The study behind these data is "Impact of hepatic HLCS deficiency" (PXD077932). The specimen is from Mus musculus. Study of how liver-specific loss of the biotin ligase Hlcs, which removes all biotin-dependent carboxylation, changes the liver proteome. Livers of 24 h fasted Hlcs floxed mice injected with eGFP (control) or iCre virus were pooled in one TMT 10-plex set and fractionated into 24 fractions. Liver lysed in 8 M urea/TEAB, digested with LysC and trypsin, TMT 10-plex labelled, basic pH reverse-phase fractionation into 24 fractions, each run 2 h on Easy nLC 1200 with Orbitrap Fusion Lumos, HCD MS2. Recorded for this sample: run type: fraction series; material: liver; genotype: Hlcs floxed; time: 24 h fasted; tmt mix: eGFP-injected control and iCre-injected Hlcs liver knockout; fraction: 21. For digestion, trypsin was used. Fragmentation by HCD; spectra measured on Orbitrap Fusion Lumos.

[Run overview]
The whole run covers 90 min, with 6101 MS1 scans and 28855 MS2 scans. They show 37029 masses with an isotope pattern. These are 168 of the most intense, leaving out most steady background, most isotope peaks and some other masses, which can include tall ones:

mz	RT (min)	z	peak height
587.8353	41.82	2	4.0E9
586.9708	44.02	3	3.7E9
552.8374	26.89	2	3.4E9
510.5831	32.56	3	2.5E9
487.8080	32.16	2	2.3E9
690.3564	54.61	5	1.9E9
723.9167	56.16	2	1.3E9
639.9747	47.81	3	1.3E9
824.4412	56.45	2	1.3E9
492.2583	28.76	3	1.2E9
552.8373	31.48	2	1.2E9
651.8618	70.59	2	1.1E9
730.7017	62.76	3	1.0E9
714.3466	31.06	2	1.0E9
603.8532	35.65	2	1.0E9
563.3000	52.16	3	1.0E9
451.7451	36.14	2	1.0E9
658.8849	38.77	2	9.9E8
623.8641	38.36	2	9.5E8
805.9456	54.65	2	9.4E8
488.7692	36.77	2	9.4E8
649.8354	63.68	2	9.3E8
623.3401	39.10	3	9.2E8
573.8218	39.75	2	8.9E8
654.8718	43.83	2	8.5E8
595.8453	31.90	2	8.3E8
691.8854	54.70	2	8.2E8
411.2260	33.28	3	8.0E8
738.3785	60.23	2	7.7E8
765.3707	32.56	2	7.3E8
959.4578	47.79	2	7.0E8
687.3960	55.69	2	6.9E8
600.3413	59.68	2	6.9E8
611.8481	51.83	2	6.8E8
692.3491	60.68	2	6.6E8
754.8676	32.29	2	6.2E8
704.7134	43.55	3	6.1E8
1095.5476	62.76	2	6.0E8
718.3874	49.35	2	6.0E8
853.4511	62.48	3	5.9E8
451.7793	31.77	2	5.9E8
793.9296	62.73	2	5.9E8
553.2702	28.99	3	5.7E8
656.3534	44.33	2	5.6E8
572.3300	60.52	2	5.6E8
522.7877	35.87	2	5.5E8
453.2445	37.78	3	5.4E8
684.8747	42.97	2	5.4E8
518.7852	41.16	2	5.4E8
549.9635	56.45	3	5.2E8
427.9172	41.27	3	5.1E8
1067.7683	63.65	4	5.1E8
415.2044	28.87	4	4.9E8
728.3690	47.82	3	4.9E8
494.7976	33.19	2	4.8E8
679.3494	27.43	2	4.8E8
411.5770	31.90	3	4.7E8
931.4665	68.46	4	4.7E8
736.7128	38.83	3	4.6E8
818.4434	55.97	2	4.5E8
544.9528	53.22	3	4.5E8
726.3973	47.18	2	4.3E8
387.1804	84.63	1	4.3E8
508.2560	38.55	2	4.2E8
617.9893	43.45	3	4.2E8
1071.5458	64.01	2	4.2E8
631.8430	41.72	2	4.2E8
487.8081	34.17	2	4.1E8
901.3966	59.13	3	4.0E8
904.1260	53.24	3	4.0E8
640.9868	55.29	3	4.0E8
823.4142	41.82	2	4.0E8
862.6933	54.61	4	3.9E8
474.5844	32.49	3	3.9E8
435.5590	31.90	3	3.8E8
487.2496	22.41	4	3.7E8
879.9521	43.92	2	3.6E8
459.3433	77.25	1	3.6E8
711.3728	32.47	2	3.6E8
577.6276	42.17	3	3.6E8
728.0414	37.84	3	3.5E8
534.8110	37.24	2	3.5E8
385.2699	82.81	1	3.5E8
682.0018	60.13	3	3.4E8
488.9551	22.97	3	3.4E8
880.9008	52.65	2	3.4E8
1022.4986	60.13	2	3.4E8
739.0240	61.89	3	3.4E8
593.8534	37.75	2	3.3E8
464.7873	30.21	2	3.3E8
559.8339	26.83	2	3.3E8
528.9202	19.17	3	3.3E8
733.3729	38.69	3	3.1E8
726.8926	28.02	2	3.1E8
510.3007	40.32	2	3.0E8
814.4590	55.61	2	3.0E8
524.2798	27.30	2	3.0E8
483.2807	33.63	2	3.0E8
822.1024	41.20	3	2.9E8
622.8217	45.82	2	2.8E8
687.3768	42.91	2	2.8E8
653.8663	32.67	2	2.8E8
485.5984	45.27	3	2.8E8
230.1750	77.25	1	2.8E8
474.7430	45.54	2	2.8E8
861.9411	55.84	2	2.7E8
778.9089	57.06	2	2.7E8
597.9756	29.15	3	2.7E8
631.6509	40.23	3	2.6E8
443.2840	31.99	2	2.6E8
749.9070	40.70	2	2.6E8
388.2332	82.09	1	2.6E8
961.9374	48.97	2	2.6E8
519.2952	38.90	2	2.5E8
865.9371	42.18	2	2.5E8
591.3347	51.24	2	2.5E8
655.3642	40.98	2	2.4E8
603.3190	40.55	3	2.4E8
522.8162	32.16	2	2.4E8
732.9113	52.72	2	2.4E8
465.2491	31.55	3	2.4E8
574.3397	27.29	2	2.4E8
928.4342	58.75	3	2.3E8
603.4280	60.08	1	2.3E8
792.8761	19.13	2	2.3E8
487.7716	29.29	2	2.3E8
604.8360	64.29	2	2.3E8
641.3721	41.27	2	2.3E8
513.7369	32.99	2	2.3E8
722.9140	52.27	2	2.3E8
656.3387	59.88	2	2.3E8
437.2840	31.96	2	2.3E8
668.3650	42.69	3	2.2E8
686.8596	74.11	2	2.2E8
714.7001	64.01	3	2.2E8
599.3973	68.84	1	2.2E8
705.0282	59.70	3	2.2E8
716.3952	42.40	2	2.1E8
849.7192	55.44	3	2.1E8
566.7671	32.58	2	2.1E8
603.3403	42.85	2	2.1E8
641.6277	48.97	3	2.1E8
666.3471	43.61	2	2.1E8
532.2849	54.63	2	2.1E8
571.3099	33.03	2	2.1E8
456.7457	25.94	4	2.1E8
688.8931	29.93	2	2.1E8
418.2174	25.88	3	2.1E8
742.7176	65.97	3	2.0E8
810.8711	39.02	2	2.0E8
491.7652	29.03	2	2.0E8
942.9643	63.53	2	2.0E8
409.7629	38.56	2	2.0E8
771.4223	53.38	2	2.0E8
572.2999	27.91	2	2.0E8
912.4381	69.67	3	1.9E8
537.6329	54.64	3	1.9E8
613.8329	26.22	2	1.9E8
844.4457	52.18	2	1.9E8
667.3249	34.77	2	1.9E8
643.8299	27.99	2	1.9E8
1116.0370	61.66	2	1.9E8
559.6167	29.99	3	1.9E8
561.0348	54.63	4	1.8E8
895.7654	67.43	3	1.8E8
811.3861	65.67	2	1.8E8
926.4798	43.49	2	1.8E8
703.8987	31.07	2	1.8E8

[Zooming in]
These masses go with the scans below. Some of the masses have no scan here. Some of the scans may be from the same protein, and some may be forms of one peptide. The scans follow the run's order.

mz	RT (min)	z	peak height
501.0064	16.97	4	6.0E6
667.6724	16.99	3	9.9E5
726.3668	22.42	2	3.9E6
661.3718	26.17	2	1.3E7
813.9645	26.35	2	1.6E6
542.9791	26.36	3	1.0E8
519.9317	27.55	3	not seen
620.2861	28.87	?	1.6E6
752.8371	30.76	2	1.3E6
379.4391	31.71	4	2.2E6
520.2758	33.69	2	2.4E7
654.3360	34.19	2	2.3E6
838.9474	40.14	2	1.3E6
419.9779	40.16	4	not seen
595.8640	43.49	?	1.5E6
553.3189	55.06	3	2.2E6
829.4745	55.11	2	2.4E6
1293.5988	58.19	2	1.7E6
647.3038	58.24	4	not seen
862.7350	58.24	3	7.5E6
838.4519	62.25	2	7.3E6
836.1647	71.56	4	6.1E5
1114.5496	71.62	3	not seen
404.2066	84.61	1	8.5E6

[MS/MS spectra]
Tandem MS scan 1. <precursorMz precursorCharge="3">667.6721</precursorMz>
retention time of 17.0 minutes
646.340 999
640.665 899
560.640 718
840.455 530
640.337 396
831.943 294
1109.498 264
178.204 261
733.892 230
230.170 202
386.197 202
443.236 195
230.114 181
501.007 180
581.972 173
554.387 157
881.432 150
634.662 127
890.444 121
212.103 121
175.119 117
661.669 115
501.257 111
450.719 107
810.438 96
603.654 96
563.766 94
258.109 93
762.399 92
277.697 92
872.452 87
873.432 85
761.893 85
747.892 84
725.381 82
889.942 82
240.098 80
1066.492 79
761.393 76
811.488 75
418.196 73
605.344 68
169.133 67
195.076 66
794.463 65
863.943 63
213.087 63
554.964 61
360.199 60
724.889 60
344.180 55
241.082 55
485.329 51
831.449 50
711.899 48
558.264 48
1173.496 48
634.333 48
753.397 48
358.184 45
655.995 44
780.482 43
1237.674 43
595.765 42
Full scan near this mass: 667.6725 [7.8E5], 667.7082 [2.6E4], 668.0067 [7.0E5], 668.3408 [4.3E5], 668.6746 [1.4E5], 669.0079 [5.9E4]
Annotation: 175.119 -> y1, 360.199 -> y3, 418.196 -> y7 2+, 595.765 -> y10 2+, 872.452 -> y13 2+, 581.972 -> y13 3+, 258.109 -> b2, 811.488 -> b5, 747.892 -> b11 2+, 443.236 -> y4-CH4SO, 558.264 -> y5-CH4SO, 386.197 -> y7-CH4SO 2+, 1173.496 -> y10-NH3, 563.766 -> y10-CH4SO 2+, 840.455 -> y13-CH4SO 2+, 863.943 -> y13-NH3 2+, 240.098 -> b2-H2O, 241.082 -> b2-NH3, 794.463 -> b5-NH3, 230.114 -> a2, 646.340 -> prec-CH4SO 3+, 661.669 -> prec-H2O 3+, 230.170 -> whole tag
Top candidate: QEPVK[TMT6plex]PEEGRDM[Oxidation]ANR
Confidence: 80%
Not ruled out: none of these - 20%

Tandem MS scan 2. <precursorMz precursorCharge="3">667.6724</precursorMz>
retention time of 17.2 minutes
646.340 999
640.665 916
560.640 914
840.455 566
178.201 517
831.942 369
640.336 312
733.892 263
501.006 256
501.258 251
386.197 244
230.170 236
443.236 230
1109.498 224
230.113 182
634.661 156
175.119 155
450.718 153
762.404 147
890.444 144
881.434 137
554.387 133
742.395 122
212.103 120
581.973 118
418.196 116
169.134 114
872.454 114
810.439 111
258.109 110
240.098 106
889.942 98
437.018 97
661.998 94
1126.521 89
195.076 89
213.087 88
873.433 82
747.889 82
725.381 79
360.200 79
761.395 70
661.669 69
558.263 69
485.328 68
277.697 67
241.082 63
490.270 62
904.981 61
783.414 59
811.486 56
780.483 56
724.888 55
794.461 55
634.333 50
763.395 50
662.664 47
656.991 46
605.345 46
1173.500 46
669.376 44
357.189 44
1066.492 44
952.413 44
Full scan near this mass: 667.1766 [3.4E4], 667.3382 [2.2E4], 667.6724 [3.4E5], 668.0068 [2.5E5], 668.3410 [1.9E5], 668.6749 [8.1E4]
Annotation: 175.119 -> y1, 360.200 -> y3, 418.196 -> y7 2+, 872.454 -> y13 2+, 581.973 -> y13 3+, 258.109 -> b2, 811.486 -> b5, 747.889 -> b11 2+, 443.236 -> y4-CH4SO, 558.263 -> y5-CH4SO, 386.197 -> y7-CH4SO 2+, 1126.521 -> y10-CH4SO, 1173.500 -> y10-NH3, 840.455 -> y13-CH4SO 2+, 240.098 -> b2-H2O, 241.082 -> b2-NH3, 794.461 -> b5-NH3, 230.113 -> a2, 646.340 -> prec-CH4SO 3+, 661.669 -> prec-H2O 3+, 661.998 -> prec-NH3 3+, 230.170 -> whole tag
Top candidate: QEPVK[TMT6plex]PEEGRDM[Oxidation]ANR
Confidence: 85%
Not ruled out: none of these - 15%

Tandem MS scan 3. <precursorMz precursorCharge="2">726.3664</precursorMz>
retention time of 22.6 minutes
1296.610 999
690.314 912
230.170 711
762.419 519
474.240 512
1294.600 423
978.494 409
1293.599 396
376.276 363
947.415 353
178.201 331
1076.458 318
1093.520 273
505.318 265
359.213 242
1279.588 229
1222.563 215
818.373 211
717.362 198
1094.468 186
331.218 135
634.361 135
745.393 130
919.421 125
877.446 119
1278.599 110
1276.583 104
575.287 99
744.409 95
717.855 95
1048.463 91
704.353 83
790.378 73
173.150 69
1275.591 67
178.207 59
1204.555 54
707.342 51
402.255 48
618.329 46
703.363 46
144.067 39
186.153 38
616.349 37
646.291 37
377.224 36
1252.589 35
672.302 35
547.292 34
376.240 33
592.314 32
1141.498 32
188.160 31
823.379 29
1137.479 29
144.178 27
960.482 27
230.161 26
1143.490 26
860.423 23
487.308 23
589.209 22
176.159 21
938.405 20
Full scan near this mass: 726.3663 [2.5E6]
Annotation: 376.276 -> y1, 505.318 -> y2, 634.361 -> y3, 762.419 -> y4, 877.446 -> y5, 978.494 -> y6, 1093.520 -> y7, 359.213 -> b1, 474.240 -> b2, 575.287 -> b3, 690.314 -> b4, 818.373 -> b5, 947.415 -> b6, 1076.458 -> b7, 487.308 -> y2-H2O, 616.349 -> y3-H2O, 744.409 -> y4-H2O, 745.393 -> y4-NH3, 860.423 -> y5-NH3, 960.482 -> y6-H2O, 672.302 -> b4-H2O, 331.218 -> a1, 547.292 -> a3, 790.378 -> a5, 919.421 -> a6, 1048.463 -> a7, 717.362 -> prec-H2O 2+, 717.855 -> prec-NH3 2+, 230.170 -> whole tag
Top candidate: [TMT6plex]-EDTDQEEK[TMT6plex]
Confidence: 99%

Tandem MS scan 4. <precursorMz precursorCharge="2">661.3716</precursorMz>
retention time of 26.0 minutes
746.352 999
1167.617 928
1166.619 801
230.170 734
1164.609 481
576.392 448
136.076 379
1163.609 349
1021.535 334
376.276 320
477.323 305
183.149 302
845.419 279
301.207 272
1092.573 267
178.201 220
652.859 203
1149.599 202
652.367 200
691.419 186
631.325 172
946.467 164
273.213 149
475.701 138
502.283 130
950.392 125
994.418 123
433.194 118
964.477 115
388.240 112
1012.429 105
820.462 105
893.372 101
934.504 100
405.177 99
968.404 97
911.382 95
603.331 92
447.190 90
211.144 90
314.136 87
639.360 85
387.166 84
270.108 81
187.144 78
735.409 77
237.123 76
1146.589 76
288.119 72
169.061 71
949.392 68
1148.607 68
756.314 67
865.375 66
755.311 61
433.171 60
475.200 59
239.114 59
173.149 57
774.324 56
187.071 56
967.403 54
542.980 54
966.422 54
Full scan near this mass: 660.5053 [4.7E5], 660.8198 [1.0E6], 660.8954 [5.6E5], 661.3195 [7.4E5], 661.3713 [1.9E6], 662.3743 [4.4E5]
Annotation: 376.276 -> y1, 477.323 -> y2, 576.392 -> y3, 691.419 -> y4, 820.462 -> y5, 934.504 -> y6, 1021.535 -> y7, 301.207 -> b1, 388.240 -> b2, 502.283 -> b3, 631.325 -> b4, 746.352 -> b5, 845.419 -> b6, 946.467 -> b7, 273.213 -> a1, 603.331 -> a4, 652.367 -> prec-H2O 2+, 652.859 -> prec-NH3 2+, 230.170 -> whole tag
Top candidate: [TMT6plex]-ASNEDVTK[TMT6plex]
Confidence: 99%

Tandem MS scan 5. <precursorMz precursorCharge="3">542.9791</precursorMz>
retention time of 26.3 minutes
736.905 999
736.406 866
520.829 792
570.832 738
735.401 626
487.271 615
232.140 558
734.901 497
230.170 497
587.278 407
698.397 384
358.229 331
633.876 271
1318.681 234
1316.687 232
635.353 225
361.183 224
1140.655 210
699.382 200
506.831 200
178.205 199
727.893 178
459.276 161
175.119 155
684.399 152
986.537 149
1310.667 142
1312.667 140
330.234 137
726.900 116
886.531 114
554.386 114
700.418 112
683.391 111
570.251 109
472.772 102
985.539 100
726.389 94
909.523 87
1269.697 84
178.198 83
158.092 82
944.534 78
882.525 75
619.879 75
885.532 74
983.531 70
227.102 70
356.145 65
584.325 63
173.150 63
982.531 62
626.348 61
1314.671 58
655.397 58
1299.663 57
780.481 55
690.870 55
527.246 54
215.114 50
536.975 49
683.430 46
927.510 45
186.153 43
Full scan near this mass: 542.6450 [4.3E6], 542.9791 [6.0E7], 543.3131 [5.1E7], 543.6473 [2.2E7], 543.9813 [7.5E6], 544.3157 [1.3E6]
Annotation: 175.119 -> y1, 232.140 -> y2, 361.183 -> y3, 587.278 -> y5, 944.534 -> y6, 472.772 -> y6 2+, 1140.655 -> y8, 570.832 -> y8 2+, 1269.697 -> y9, 635.353 -> y9 2+, 358.229 -> b1, 487.271 -> b2, 584.325 -> b3, 683.391 -> b4, 520.829 -> b5 2+, 633.876 -> b7 2+, 698.397 -> b8 2+, 158.092 -> y1-NH3, 215.114 -> y2-NH3, 570.251 -> y5-NH3, 927.510 -> y6-NH3, 626.348 -> y9-H2O 2+, 330.234 -> a1, 459.276 -> a2, 655.397 -> a4, 536.975 -> prec-H2O 3+, 227.102 -> internal EP, 356.145 -> internal PEE, 554.386 -> internal PVK[TMT6plex], 683.430 -> internal EPVK[TMT6plex], 780.481 -> internal PVK[TMT6plex]PE, 909.523 -> internal PVK[TMT6plex]PEE, 230.170 -> whole tag
Top candidate: [TMT6plex]-QEPVK[TMT6plex]PEEGR
Confidence: 99%

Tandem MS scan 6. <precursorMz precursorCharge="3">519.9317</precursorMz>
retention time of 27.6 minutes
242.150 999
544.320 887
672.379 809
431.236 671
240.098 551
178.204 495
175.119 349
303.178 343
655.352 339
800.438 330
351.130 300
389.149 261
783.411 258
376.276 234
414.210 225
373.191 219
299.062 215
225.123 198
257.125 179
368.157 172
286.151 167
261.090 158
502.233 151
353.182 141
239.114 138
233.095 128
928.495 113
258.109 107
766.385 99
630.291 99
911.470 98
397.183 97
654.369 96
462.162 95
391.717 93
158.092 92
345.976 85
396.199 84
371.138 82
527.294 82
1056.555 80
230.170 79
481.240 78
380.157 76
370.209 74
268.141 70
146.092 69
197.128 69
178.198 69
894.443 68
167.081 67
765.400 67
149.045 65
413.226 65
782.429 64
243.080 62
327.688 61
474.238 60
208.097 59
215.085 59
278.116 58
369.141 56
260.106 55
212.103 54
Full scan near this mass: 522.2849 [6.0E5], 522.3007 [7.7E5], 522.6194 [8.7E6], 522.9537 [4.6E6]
Annotation: 175.119 -> y1, 303.178 -> y2, 654.369 -> b4, 327.688 -> b4 2+, 782.429 -> b5, 391.717 -> b5 2+, 158.092 -> y1-NH3, 286.151 -> y2-NH3, 414.210 -> y3-H2O, 208.097 -> y3-NH3 2+, 630.291 -> y5-H2O, 380.157 -> y6-NH3 2+, 765.400 -> b5-NH3, 230.170 -> whole tag
Top candidate: [TMT6plex]-IHSSQQESEQR
Confidence: 25%
Not ruled out: none of these - 75%

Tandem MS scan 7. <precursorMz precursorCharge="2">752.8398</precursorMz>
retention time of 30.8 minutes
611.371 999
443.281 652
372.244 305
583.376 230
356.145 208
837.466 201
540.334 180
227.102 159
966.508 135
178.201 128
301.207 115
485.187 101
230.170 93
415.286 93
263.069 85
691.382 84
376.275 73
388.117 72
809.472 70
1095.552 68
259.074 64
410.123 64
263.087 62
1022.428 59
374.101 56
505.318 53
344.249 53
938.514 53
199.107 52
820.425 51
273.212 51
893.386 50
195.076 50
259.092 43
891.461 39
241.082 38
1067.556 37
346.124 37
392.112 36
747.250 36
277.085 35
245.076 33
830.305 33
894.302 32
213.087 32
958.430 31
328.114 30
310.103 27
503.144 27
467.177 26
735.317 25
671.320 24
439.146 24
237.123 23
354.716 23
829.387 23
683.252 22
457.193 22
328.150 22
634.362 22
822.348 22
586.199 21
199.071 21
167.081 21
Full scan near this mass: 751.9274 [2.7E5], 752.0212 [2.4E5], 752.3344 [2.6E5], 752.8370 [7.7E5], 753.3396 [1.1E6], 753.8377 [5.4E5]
Annotation: 263.087 -> y2, 410.123 -> y3, 894.302 -> y7, 301.207 -> b1, 372.244 -> b2, 443.281 -> b3, 540.334 -> b4, 611.371 -> b5, 837.466 -> b7, 966.508 -> b8, 1095.552 -> b9, 245.076 -> y2-H2O, 346.124 -> y3-CH4SO, 392.112 -> y3-H2O, 830.305 -> y7-CH4SO, 273.212 -> a1, 344.249 -> a2, 415.286 -> a3, 583.376 -> a5, 809.472 -> a7, 938.514 -> a8, 1067.556 -> a9, 199.107 -> internal PE-CO, 227.102 -> internal PE, 241.082 -> internal EE-H2O, 259.074 -> internal EM[Oxidation]-H2O, 259.092 -> internal EE, 263.069 -> internal M[Oxidation]D, 277.085 -> internal EM[Oxidation], 356.145 -> internal PEE, 485.187 -> internal PEEE, 747.250 -> internal PEEEM[Oxidation]D, 230.170 -> whole tag
Top candidate: [TMT6plex]-AAAPAPEEEM[Oxidation]DE
Confidence: 99%

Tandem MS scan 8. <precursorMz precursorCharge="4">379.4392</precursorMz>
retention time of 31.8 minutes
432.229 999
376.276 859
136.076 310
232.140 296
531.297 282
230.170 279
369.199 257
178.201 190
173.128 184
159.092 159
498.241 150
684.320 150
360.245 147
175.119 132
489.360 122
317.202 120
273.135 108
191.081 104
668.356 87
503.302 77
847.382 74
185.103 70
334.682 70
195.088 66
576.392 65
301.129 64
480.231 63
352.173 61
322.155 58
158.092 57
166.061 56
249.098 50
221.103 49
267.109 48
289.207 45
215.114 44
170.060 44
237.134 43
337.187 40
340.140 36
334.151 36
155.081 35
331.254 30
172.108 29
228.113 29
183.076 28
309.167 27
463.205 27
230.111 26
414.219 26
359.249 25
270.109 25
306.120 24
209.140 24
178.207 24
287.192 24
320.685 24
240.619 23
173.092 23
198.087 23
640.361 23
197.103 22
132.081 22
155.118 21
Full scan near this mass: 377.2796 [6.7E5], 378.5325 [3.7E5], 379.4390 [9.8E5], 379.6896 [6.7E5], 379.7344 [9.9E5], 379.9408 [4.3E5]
Annotation: 175.119 -> y1, 232.140 -> y2, 369.199 -> y3, 185.103 -> y3 2+, 498.241 -> y4, 684.320 -> y5, 847.382 -> y6, 317.202 -> b1, 432.229 -> b2, 531.297 -> b3, 668.356 -> b4, 334.682 -> b4 2+, 158.092 -> y1-NH3, 215.114 -> y2-NH3, 352.173 -> y3-NH3, 480.231 -> y4-H2O, 240.619 -> y4-H2O 2+, 334.151 -> y5-NH3 2+, 414.219 -> b2-H2O, 289.207 -> a1, 503.302 -> a3, 640.361 -> a4, 195.088 -> internal HG, 209.140 -> internal VH-CO, 237.134 -> internal VH, 249.098 -> internal EH-H2O, 267.109 -> internal EH, 273.135 -> internal HY-CO, 301.129 -> internal HY, 136.076 -> imm. Y, 159.092 -> imm. W, 230.170 -> whole tag
Top candidate: [TMT6plex]-SDVHYWEHGR
Confidence: 99%

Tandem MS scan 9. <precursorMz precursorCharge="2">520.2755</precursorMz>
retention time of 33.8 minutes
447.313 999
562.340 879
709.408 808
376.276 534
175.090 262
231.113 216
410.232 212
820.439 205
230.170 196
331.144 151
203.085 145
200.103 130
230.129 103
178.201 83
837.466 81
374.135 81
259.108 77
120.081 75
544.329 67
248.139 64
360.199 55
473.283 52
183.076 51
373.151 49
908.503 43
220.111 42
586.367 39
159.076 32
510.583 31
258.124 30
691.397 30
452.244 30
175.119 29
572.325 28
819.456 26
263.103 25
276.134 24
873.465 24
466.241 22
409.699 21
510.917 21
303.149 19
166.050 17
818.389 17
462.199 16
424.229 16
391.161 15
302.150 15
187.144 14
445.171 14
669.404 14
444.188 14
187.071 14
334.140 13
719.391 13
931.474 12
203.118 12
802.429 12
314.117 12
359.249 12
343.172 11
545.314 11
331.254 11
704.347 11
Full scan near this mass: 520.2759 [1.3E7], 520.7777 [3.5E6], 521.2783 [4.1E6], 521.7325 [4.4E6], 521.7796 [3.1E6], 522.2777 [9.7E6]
Annotation: 376.276 -> y1, 447.313 -> y2, 562.340 -> y3, 709.408 -> y4, 837.466 -> y5, 908.503 -> y6, 203.085 -> b2, 331.144 -> b3, 359.249 -> y1-NH3, 544.329 -> y3-H2O, 545.314 -> y3-NH3, 691.397 -> y4-H2O, 819.456 -> y5-H2O, 820.439 -> y5-NH3, 410.232 -> y5-H2O 2+, 314.117 -> b3-NH3, 175.090 -> a2, 303.149 -> a3, 159.076 -> internal DA-CO, 187.071 -> internal DA, 200.103 -> internal AQ, 248.139 -> internal QF-CO, 263.103 -> internal FD, 276.134 -> internal QF, 334.140 -> internal FDA, 391.161 -> internal QFD, 462.199 -> internal AQFD, 120.081 -> imm. F, 230.170 -> whole tag
Top candidate: MAQFDAK[TMT6plex]
Confidence: 99%

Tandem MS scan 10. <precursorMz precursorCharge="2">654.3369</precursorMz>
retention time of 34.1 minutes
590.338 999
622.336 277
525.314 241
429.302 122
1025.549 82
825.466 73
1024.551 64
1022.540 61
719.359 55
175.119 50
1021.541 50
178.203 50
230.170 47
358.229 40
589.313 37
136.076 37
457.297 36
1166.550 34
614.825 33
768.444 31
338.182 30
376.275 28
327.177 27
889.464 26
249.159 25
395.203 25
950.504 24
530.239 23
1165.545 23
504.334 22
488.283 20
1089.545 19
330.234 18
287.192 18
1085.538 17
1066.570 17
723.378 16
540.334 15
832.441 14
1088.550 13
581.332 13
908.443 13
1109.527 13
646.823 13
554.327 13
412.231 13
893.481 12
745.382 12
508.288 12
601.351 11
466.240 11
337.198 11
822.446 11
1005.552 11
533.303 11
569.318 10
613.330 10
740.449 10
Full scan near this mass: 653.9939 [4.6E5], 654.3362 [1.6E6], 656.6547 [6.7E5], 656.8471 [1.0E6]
Annotation: 175.119 -> y1, 589.313 -> y5, 287.192 -> b1, 358.229 -> b2, 457.297 -> b3, 719.359 -> b5, 832.441 -> b6, 889.464 -> b7, 412.231 -> y4-CH4SO, 525.314 -> y5-CH4SO, 540.334 -> b4-CH4SO, 768.444 -> b6-CH4SO, 825.466 -> b7-CH4SO, 330.234 -> a2, 429.302 -> a3, 622.336 -> prec-CH4SO 2+, 230.170 -> whole tag
Top candidate: [TMT6plex]-GAVM[Oxidation]DLGPM[Oxidation]R
Confidence: 90%

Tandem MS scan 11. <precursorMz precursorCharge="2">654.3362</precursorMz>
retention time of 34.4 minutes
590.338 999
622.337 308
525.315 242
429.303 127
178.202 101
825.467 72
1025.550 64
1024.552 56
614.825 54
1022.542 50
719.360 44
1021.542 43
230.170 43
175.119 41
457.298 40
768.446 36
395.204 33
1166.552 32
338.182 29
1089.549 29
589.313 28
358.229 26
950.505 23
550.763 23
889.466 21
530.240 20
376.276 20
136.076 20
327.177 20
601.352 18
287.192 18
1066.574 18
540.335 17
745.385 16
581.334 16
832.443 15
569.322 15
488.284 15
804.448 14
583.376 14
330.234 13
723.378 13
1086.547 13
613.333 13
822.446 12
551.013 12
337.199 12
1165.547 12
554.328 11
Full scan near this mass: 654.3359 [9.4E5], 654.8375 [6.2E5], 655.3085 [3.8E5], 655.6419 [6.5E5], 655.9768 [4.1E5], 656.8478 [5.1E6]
Same precursor as scan 10 and at about the same time. Recurring here: scan 10's b1, b2, b3, b5, b6, b7, y1 and y5.
Annotation: 175.119 -> y1, 589.313 -> y5, 287.192 -> b1, 358.229 -> b2, 457.298 -> b3, 719.360 -> b5, 832.443 -> b6, 889.466 -> b7, 525.315 -> y5-CH4SO, 540.335 -> b4-CH4SO, 768.446 -> b6-CH4SO, 825.467 -> b7-CH4SO, 330.234 -> a2, 429.303 -> a3, 804.448 -> a6, 622.337 -> prec-CH4SO 2+, 230.170 -> whole tag
Top candidate: [TMT6plex]-GAVM[Oxidation]DLGPM[Oxidation]R
Confidence: 90%

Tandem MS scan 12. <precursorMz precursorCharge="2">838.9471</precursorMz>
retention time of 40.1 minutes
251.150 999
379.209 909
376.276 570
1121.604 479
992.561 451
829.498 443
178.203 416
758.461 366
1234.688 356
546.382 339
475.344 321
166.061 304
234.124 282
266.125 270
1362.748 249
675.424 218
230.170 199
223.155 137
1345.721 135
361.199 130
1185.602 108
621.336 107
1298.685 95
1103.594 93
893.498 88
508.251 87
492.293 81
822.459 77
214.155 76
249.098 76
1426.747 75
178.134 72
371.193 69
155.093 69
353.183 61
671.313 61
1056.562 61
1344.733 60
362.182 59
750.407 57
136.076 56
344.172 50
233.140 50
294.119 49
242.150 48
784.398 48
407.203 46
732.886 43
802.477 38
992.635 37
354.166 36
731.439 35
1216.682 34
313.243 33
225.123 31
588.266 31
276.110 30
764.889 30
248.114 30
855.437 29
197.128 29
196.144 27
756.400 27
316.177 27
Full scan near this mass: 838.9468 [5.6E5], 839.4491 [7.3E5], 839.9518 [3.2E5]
Annotation: 376.276 -> y1, 475.344 -> y2, 546.382 -> y3, 675.424 -> y4, 822.459 -> y5, 893.498 -> y6, 1056.562 -> y7, 1185.602 -> y8, 1298.685 -> y9, 1426.747 -> y10, 251.150 -> b2, 379.209 -> b3, 492.293 -> b4, 621.336 -> b5, 784.398 -> b6, 855.437 -> b7, 758.461 -> y5-CH4SO, 829.498 -> y6-CH4SO, 992.561 -> y7-CH4SO, 1121.604 -> y8-CH4SO, 1234.688 -> y9-CH4SO, 1362.748 -> y10-CH4SO, 233.140 -> b2-H2O, 361.199 -> b3-H2O, 362.182 -> b3-NH3, 223.155 -> a2, 756.400 -> a6, 214.155 -> internal QI-CO, 242.150 -> internal QI, 266.125 -> internal HQ, 353.183 -> internal QIE-H2O, 371.193 -> internal QIE, 508.251 -> internal HQIE, 136.076 -> imm. Y, 230.170 -> whole tag
Top candidate: IHQIEYAM[Oxidation]EAVK[TMT6plex]
Confidence: 99%

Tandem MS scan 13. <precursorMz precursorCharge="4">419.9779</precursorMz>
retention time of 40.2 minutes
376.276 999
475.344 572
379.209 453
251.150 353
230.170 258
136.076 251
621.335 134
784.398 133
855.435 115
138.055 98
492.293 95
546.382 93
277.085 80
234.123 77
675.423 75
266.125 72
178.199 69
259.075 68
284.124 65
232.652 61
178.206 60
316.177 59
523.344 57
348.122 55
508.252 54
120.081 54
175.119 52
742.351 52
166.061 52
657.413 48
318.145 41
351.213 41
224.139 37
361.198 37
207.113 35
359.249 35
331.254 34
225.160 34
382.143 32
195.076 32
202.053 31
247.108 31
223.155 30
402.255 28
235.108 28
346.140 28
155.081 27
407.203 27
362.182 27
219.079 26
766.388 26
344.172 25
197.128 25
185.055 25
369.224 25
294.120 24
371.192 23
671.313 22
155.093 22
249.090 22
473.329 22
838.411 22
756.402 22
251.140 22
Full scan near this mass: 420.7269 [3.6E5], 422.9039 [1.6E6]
Same neutral mass as scan 12, at another charge and at about the same time. Recurring here: scan 12's b4, b5, b6, b7, y1, y2, y3 and y4.
Annotation: 376.276 -> y1, 475.344 -> y2, 546.382 -> y3, 675.423 -> y4, 251.150 -> b2, 379.209 -> b3, 492.293 -> b4, 621.335 -> b5, 784.398 -> b6, 855.435 -> b7, 359.249 -> y1-NH3, 657.413 -> y4-H2O, 361.198 -> b3-H2O, 362.182 -> b3-NH3, 766.388 -> b6-H2O, 838.411 -> b7-NH3, 223.155 -> a2, 351.213 -> a3, 756.402 -> a6, 207.113 -> internal YA-CO, 219.079 -> internal AM[Oxidation], 235.108 -> internal YA, 249.090 -> internal M[Oxidation]E-CO, 259.075 -> internal M[Oxidation]E-H2O, 266.125 -> internal HQ, 277.085 -> internal M[Oxidation]E, 348.122 -> internal AM[Oxidation]E, 371.192 -> internal QIE, 382.143 -> internal YAM[Oxidation], 508.252 -> internal HQIE, 136.076 -> imm. Y, 230.170 -> whole tag
Top candidate: IHQIEYAM[Oxidation]EAVK[TMT6plex]
Confidence: 99%

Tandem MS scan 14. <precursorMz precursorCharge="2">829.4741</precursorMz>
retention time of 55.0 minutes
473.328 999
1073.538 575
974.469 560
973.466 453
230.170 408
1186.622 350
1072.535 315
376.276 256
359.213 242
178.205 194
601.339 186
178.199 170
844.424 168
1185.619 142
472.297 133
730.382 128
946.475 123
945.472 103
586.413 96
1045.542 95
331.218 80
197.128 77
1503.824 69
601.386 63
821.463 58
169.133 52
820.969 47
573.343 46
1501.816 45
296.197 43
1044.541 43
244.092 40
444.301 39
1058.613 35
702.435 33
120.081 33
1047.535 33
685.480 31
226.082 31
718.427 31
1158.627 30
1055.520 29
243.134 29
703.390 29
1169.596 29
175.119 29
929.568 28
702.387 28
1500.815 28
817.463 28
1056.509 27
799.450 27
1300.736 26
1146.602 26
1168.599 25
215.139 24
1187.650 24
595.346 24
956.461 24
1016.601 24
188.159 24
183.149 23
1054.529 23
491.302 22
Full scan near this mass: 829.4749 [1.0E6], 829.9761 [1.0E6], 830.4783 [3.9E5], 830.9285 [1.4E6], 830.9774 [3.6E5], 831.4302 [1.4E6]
Annotation: 376.276 -> y1, 473.328 -> y2, 586.413 -> y3, 685.480 -> y4, 359.213 -> b1, 472.297 -> b2, 601.339 -> b3, 730.382 -> b4, 844.424 -> b5, 973.466 -> b6, 1072.535 -> b7, 1185.619 -> b8, 1054.529 -> b7-H2O, 1168.599 -> b8-NH3, 331.218 -> a1, 444.301 -> a2, 573.343 -> a3, 702.387 -> a4, 945.472 -> a6, 1044.541 -> a7, 215.139 -> internal LE-CO, 226.082 -> internal EN-H2O, 243.134 -> internal LE, 244.092 -> internal EN, 230.170 -> whole tag, 946.475 -> a6 13C, 1169.596 -> b8-NH3 13C
Top candidate: [TMT6plex]-ELEENEVIPK[TMT6plex]
Confidence: 99%

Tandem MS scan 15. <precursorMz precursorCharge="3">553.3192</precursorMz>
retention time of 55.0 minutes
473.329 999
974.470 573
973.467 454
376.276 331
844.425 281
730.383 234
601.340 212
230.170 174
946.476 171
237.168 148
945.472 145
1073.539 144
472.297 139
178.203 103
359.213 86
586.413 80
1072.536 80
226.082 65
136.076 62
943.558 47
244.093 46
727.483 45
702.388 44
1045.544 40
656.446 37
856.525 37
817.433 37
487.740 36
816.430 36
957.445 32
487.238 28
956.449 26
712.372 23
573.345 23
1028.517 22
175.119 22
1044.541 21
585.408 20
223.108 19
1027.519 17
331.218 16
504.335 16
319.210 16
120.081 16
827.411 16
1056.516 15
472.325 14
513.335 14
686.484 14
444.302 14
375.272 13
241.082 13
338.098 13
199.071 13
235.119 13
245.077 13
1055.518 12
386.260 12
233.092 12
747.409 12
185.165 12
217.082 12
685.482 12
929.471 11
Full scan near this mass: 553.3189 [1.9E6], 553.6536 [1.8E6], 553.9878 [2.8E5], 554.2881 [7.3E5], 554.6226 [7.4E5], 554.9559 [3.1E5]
The same neutral mass as scan 14, in a different charge state and at about the same time. The peaks in common include scan 14's b4, b5, b6, b7, y1, y2, y3 and y4.
Annotation: 376.276 -> y1, 473.329 -> y2, 237.168 -> y2 2+, 586.413 -> y3, 685.482 -> y4, 359.213 -> b1, 472.297 -> b2, 601.340 -> b3, 730.383 -> b4, 844.425 -> b5, 973.467 -> b6, 1072.536 -> b7, 712.372 -> b4-H2O, 956.449 -> b6-NH3, 1055.518 -> b7-NH3, 331.218 -> a1, 444.302 -> a2, 573.345 -> a3, 702.388 -> a4, 816.430 -> a5, 945.472 -> a6, 1044.541 -> a7, 226.082 -> internal EN-H2O, 244.093 -> internal EN, 230.170 -> whole tag, 817.433 -> a5 13C, 946.476 -> a6 13C, 1056.516 -> b7-NH3 13C
Top candidate: [TMT6plex]-ELEENEVIPK[TMT6plex]
Confidence: 99%

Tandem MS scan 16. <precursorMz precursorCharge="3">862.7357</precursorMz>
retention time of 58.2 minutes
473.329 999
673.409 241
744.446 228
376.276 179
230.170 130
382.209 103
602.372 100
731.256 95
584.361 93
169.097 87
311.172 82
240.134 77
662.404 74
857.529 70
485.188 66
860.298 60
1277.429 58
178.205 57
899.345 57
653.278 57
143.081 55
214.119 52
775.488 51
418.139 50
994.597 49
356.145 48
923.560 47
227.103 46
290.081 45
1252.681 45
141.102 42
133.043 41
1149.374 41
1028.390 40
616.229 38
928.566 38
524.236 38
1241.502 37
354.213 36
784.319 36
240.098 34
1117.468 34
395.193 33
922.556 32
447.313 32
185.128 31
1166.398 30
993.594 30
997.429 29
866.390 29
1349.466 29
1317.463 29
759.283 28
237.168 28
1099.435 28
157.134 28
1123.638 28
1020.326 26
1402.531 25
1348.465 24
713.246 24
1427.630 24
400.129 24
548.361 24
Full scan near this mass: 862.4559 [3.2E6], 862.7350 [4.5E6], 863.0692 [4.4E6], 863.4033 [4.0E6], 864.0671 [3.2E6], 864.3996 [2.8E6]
Annotation: 376.276 -> y1, 473.329 -> y2, 237.168 -> y2 2+, 602.372 -> y3, 673.409 -> y4, 744.446 -> y5, 857.529 -> y6, 928.566 -> y7, 143.081 -> b2, 214.119 -> b3, 311.172 -> b4, 382.209 -> b5, 866.390 -> b9, 997.429 -> b10, 1241.502 -> b12, 584.361 -> y3-H2O, 354.213 -> a5, 141.102 -> internal AP-CO, 157.134 -> internal AL-CO, 169.097 -> internal AP, 185.128 -> internal AL, 227.103 -> internal PE, 240.134 -> internal AAP, 290.081 -> internal EC[Carbamidomethyl], 356.145 -> internal PEE, 395.193 -> internal PAPE, 400.129 -> internal C[Carbamidomethyl]EQ-H2O, 418.139 -> internal C[Carbamidomethyl]EQ, 485.188 -> internal PEEE, 524.236 -> internal PAPEE, 616.229 -> internal PEEEM, 653.278 -> internal PAPEEE, 731.256 -> internal PEEEMD, 133.043 -> imm. C(cam), 230.170 -> whole tag
Top candidate: AAAPAPEEEMDEC[Carbamidomethyl]EQALAAEPK[TMT6plex]
Confidence: 99%

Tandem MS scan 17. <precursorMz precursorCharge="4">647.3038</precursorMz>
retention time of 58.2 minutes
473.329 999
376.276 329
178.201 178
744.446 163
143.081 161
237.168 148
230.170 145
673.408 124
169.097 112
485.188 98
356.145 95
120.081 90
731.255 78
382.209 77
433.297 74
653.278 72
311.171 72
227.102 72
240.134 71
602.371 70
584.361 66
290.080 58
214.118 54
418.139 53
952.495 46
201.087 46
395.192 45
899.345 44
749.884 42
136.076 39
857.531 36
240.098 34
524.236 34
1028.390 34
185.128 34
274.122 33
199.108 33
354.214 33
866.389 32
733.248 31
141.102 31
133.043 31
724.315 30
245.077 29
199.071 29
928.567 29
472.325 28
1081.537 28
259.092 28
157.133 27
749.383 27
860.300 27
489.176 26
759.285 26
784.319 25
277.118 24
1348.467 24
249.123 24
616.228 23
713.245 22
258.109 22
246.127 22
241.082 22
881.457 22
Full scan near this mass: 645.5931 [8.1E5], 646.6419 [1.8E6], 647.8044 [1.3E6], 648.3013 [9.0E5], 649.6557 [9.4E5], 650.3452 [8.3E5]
The same neutral mass as scan 16, in a different charge state and at about the same time. The peaks in common include scan 16's y1, y2, y2 2+, y3, y4, y5, y6 and y7.
Annotation: 376.276 -> y1, 473.329 -> y2, 237.168 -> y2 2+, 602.371 -> y3, 673.408 -> y4, 744.446 -> y5, 857.531 -> y6, 928.567 -> y7, 143.081 -> b2, 214.118 -> b3, 311.171 -> b4, 382.209 -> b5, 866.389 -> b9, 584.361 -> y3-H2O, 354.214 -> a5, 141.102 -> internal AP-CO, 157.133 -> internal AL-CO, 169.097 -> internal AP, 185.128 -> internal AL, 199.108 -> internal PE-CO, 201.087 -> internal AE, 227.102 -> internal PE, 240.098 -> internal EQ-H2O, 240.134 -> internal AAP, 241.082 -> internal EE-H2O, 245.077 -> internal DE, 258.109 -> internal EQ, 259.092 -> internal EE, 290.080 -> internal EC[Carbamidomethyl], 356.145 -> internal PEE, 395.192 -> internal PAPE, 418.139 -> internal C[Carbamidomethyl]EQ, 485.188 -> internal PEEE, 489.176 -> internal C[Carbamidomethyl]EQA, 524.236 -> internal PAPEE, 616.228 -> internal PEEEM, 653.278 -> internal PAPEEE, 731.255 -> internal PEEEMD, 133.043 -> imm. C(cam), 230.170 -> whole tag
Top candidate: AAAPAPEEEMDEC[Carbamidomethyl]EQALAAEPK[TMT6plex]
Confidence: 99%

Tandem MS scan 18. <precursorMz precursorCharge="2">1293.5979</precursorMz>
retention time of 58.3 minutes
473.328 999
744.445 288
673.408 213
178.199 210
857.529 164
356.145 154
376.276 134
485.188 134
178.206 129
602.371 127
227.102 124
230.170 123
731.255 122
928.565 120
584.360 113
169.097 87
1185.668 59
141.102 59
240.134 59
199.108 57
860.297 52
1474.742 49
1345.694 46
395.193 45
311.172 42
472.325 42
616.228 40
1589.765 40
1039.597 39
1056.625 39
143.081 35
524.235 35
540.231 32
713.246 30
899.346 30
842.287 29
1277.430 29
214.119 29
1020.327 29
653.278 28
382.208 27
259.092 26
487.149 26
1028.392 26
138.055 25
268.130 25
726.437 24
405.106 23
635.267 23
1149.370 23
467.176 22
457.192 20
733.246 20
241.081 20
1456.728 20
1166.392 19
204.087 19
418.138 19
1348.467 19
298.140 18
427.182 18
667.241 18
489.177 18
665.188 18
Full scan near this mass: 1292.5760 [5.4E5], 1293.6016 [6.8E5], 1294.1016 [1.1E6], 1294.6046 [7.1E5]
The same neutral mass as scan 16, in a different charge state and at about the same time. Shared peaks include scan 16's b5, y1, y2, y3, y4, y5, y6 and y7.
Annotation: 376.276 -> y1, 473.328 -> y2, 602.371 -> y3, 673.408 -> y4, 744.445 -> y5, 857.529 -> y6, 928.565 -> y7, 1056.625 -> y8, 1185.668 -> y9, 1345.694 -> y10, 1474.742 -> y11, 1589.765 -> y12, 143.081 -> b2, 214.119 -> b3, 311.172 -> b4, 382.208 -> b5, 584.360 -> y3-H2O, 726.437 -> y5-H2O, 1039.597 -> y8-NH3, 1456.728 -> y11-H2O, 141.102 -> internal AP-CO, 169.097 -> internal AP, 199.108 -> internal PE-CO, 227.102 -> internal PE, 240.134 -> internal AAP, 241.081 -> internal EE-H2O, 259.092 -> internal EE, 298.140 -> internal APE, 356.145 -> internal PEE, 395.193 -> internal PAPE, 405.106 -> internal DEC[Carbamidomethyl], 418.138 -> internal C[Carbamidomethyl]EQ, 427.182 -> internal APEE, 485.188 -> internal PEEE, 489.177 -> internal C[Carbamidomethyl]EQA, 524.235 -> internal PAPEE, 616.228 -> internal PEEEM, 653.278 -> internal PAPEEE, 731.255 -> internal PEEEMD, 230.170 -> whole tag
Top candidate: AAAPAPEEEMDEC[Carbamidomethyl]EQALAAEPK[TMT6plex]
Confidence: 99%

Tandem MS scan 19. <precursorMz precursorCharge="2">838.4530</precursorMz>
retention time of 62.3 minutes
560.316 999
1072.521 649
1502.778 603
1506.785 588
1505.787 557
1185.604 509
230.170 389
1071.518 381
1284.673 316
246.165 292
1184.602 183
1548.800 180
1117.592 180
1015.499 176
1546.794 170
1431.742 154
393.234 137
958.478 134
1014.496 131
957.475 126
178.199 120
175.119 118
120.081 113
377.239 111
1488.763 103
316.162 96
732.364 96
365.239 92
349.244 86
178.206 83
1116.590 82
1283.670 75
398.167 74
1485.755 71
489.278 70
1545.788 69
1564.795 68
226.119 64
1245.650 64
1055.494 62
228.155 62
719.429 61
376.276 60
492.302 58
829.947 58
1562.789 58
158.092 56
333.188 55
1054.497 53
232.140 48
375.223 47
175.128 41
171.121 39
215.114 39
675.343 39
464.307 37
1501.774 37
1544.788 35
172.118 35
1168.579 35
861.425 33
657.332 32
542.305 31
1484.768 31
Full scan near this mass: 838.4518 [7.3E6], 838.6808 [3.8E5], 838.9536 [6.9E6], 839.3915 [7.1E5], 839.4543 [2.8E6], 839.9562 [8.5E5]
Annotation: -
Top candidate: unknown

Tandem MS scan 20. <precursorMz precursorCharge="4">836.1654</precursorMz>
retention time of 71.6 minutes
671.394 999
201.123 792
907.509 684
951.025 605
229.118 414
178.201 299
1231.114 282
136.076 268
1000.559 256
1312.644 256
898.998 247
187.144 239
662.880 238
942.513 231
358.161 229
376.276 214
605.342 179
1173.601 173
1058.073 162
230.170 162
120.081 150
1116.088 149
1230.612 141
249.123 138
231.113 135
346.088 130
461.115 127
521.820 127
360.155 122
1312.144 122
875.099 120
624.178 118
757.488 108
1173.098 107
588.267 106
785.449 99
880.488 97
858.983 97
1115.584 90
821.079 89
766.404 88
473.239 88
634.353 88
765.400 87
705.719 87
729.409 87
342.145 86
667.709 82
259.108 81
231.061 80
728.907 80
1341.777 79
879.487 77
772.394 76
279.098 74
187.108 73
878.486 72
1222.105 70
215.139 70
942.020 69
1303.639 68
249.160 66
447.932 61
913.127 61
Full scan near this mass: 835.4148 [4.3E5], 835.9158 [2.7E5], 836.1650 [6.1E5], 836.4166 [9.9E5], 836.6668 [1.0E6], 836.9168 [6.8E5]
Annotation: 376.276 -> y1, 757.488 -> y4, 521.820 -> y6 2+, 1341.777 -> y9, 671.394 -> y9 2+, 447.932 -> y9 3+, 728.907 -> y10 2+, 785.449 -> y11 2+, 858.983 -> y12 2+, 907.509 -> y13 2+, 605.342 -> y13 3+, 951.025 -> y14 2+, 634.353 -> y14 3+, 1000.559 -> y15 2+, 1058.073 -> y16 2+, 705.719 -> y16 3+, 1115.584 -> y17 2+, 1173.098 -> y18 2+, 1230.612 -> y19 2+, 1312.144 -> y20 2+, 875.099 -> y20 3+, 229.118 -> b2, 358.161 -> b3, 662.880 -> y9-NH3 2+, 898.998 -> y13-NH3 2+, 942.020 -> y14-H2O 2+, 942.513 -> y14-NH3 2+, 1222.105 -> y19-NH3 2+, 1303.639 -> y20-NH3 2+, 588.267 -> b5-H2O, 201.123 -> a2, 187.108 -> internal VS, 187.144 -> internal TI-CO, 215.139 -> internal TI, 231.061 -> internal DD, 231.113 -> internal FT-H2O, 249.123 -> internal FT, 279.098 -> internal YD, 346.088 -> internal DDD, 461.115 -> internal DDDD, 473.239 -> internal PFLD, 120.081 -> imm. F, 136.076 -> imm. Y, 230.170 -> whole tag, 729.409 -> y10 2+ 13C, 1116.088 -> y17 2+ 13C, 1173.601 -> y18 2+ 13C, 1231.114 -> y19 2+ 13C, 1312.644 -> y20 2+ 13C
Top candidate: DLEFTIYDDDDVSPFLDGLEERPQRK[TMT6plex]
Confidence: 99%

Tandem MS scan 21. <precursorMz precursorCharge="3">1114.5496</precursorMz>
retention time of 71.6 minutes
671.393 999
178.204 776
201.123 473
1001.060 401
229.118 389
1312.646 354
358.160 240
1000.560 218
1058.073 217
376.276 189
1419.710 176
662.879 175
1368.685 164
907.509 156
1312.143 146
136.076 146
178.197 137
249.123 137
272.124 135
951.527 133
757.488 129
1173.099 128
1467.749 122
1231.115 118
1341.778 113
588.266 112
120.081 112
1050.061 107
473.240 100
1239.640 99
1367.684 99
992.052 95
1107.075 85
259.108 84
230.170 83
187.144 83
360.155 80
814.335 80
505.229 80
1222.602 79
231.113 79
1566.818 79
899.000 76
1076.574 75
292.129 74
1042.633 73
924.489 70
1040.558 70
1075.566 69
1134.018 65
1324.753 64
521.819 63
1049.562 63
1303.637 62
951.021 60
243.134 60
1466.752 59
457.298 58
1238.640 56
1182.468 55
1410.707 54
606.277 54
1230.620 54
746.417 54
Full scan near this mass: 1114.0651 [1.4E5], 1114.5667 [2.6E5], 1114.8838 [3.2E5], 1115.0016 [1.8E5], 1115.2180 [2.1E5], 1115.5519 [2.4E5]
The same neutral mass as scan 20, at another charge and at about the same time. Recurring here: scan 20's y9 2+, y13 2+, y14 2+, y15 2+, y16 2+, y18 2+, y19 2+ and y20 2+.
Annotation: 376.276 -> y1, 757.488 -> y4, 457.298 -> y5 2+, 1042.633 -> y6, 521.819 -> y6 2+, 1341.778 -> y9, 671.393 -> y9 2+, 907.509 -> y13 2+, 951.021 -> y14 2+, 1000.560 -> y15 2+, 1058.073 -> y16 2+, 1173.099 -> y18 2+, 1230.620 -> y19 2+, 1312.143 -> y20 2+, 1368.685 -> y21 2+, 229.118 -> b2, 358.160 -> b3, 505.229 -> b4, 606.277 -> b5, 1324.753 -> y9-NH3, 662.879 -> y9-NH3 2+, 899.000 -> y13-NH3 2+, 992.052 -> y15-NH3 2+, 1049.562 -> y16-NH3 2+, 1107.075 -> y17-NH3 2+, 1303.637 -> y20-NH3 2+, 1410.707 -> y22-NH3 2+, 588.266 -> b5-H2O, 201.123 -> a2, 231.113 -> internal FT-H2O, 243.134 -> internal LE, 249.123 -> internal FT, 473.240 -> internal PFLD, 120.081 -> imm. F, 136.076 -> imm. Y, 230.170 -> whole tag, 951.527 -> y14 2+ 13C, 1001.060 -> y15 2+ 13C, 1050.061 -> y16-NH3 2+ 13C, 1231.115 -> y19 2+ 13C, 1312.646 -> y20 2+ 13C
Top candidate: DLEFTIYDDDDVSPFLDGLEERPQRK[TMT6plex]
Confidence: 99%

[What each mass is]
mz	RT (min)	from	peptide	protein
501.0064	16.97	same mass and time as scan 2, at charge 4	QEPVK[TMT6plex]PEEGRDM[Oxidation]ANR	Rhoa
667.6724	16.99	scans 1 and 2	QEPVK[TMT6plex]PEEGRDM[Oxidation]ANR	Rhoa
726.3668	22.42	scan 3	[TMT6plex]-EDTDQEEK[TMT6plex]	Psip1
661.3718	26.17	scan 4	[TMT6plex]-ASNEDVTK[TMT6plex]	Psip1
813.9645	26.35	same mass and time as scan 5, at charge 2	[TMT6plex]-QEPVK[TMT6plex]PEEGR	Rhoa
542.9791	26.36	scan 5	[TMT6plex]-QEPVK[TMT6plex]PEEGR	Rhoa
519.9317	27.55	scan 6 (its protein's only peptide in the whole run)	[TMT6plex]-IHSSQQESEQR (only a guess)	Ticrr, if the peptide is right (rests on one peptide)
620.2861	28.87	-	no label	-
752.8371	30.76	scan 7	[TMT6plex]-AAAPAPEEEM[Oxidation]DE	Eef1g
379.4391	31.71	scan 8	[TMT6plex]-SDVHYWEHGR	Sord
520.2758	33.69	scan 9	MAQFDAK[TMT6plex]	Eef1g
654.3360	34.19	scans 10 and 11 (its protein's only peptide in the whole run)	[TMT6plex]-GAVM[Oxidation]DLGPM[Oxidation]R	Pnpo (rests on one peptide)
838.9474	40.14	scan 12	IHQIEYAM[Oxidation]EAVK[TMT6plex]	Psma1
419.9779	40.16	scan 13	IHQIEYAM[Oxidation]EAVK[TMT6plex]	Psma1
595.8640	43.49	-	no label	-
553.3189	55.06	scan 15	[TMT6plex]-ELEENEVIPK[TMT6plex]	Sdc4
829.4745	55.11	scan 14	[TMT6plex]-ELEENEVIPK[TMT6plex]	Sdc4
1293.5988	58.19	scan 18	AAAPAPEEEMDEC[Carbamidomethyl]EQALAAEPK[TMT6plex]	Eef1g
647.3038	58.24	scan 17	AAAPAPEEEMDEC[Carbamidomethyl]EQALAAEPK[TMT6plex]	Eef1g
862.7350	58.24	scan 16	AAAPAPEEEMDEC[Carbamidomethyl]EQALAAEPK[TMT6plex]	Eef1g
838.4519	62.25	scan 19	no label	-
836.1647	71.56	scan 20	DLEFTIYDDDDVSPFLDGLEERPQRK[TMT6plex]	Psma1
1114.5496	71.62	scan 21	DLEFTIYDDDDVSPFLDGLEERPQRK[TMT6plex]	Psma1
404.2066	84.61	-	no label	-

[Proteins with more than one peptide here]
- Scans 2 and 5: 2 peptides of Transforming protein RhoA (Rhoa, Q9QUI0). These scans cover residues 136-150 of its 193 residues. Scan 1 may belong here too.
- Scans 3 and 4: 2 peptides of PC4 and SFRS1-interacting protein (Psip1, Q99JF8). These scans cover residues 120-135 of its 528 residues.
- Scans 7, 9, 16, 17 and 18: 3 peptides of Elongation factor 1-gamma (Eef1g, Q9D8N0). These scans cover residues 213-219 and 254-275 of its 437 residues.
- Scans 12, 13, 20 and 21: 2 peptides of Proteasome subunit alpha type-1 (Psma1, Q9R1P4). These scans cover residues 19-30 and 218-243 of its 263 residues.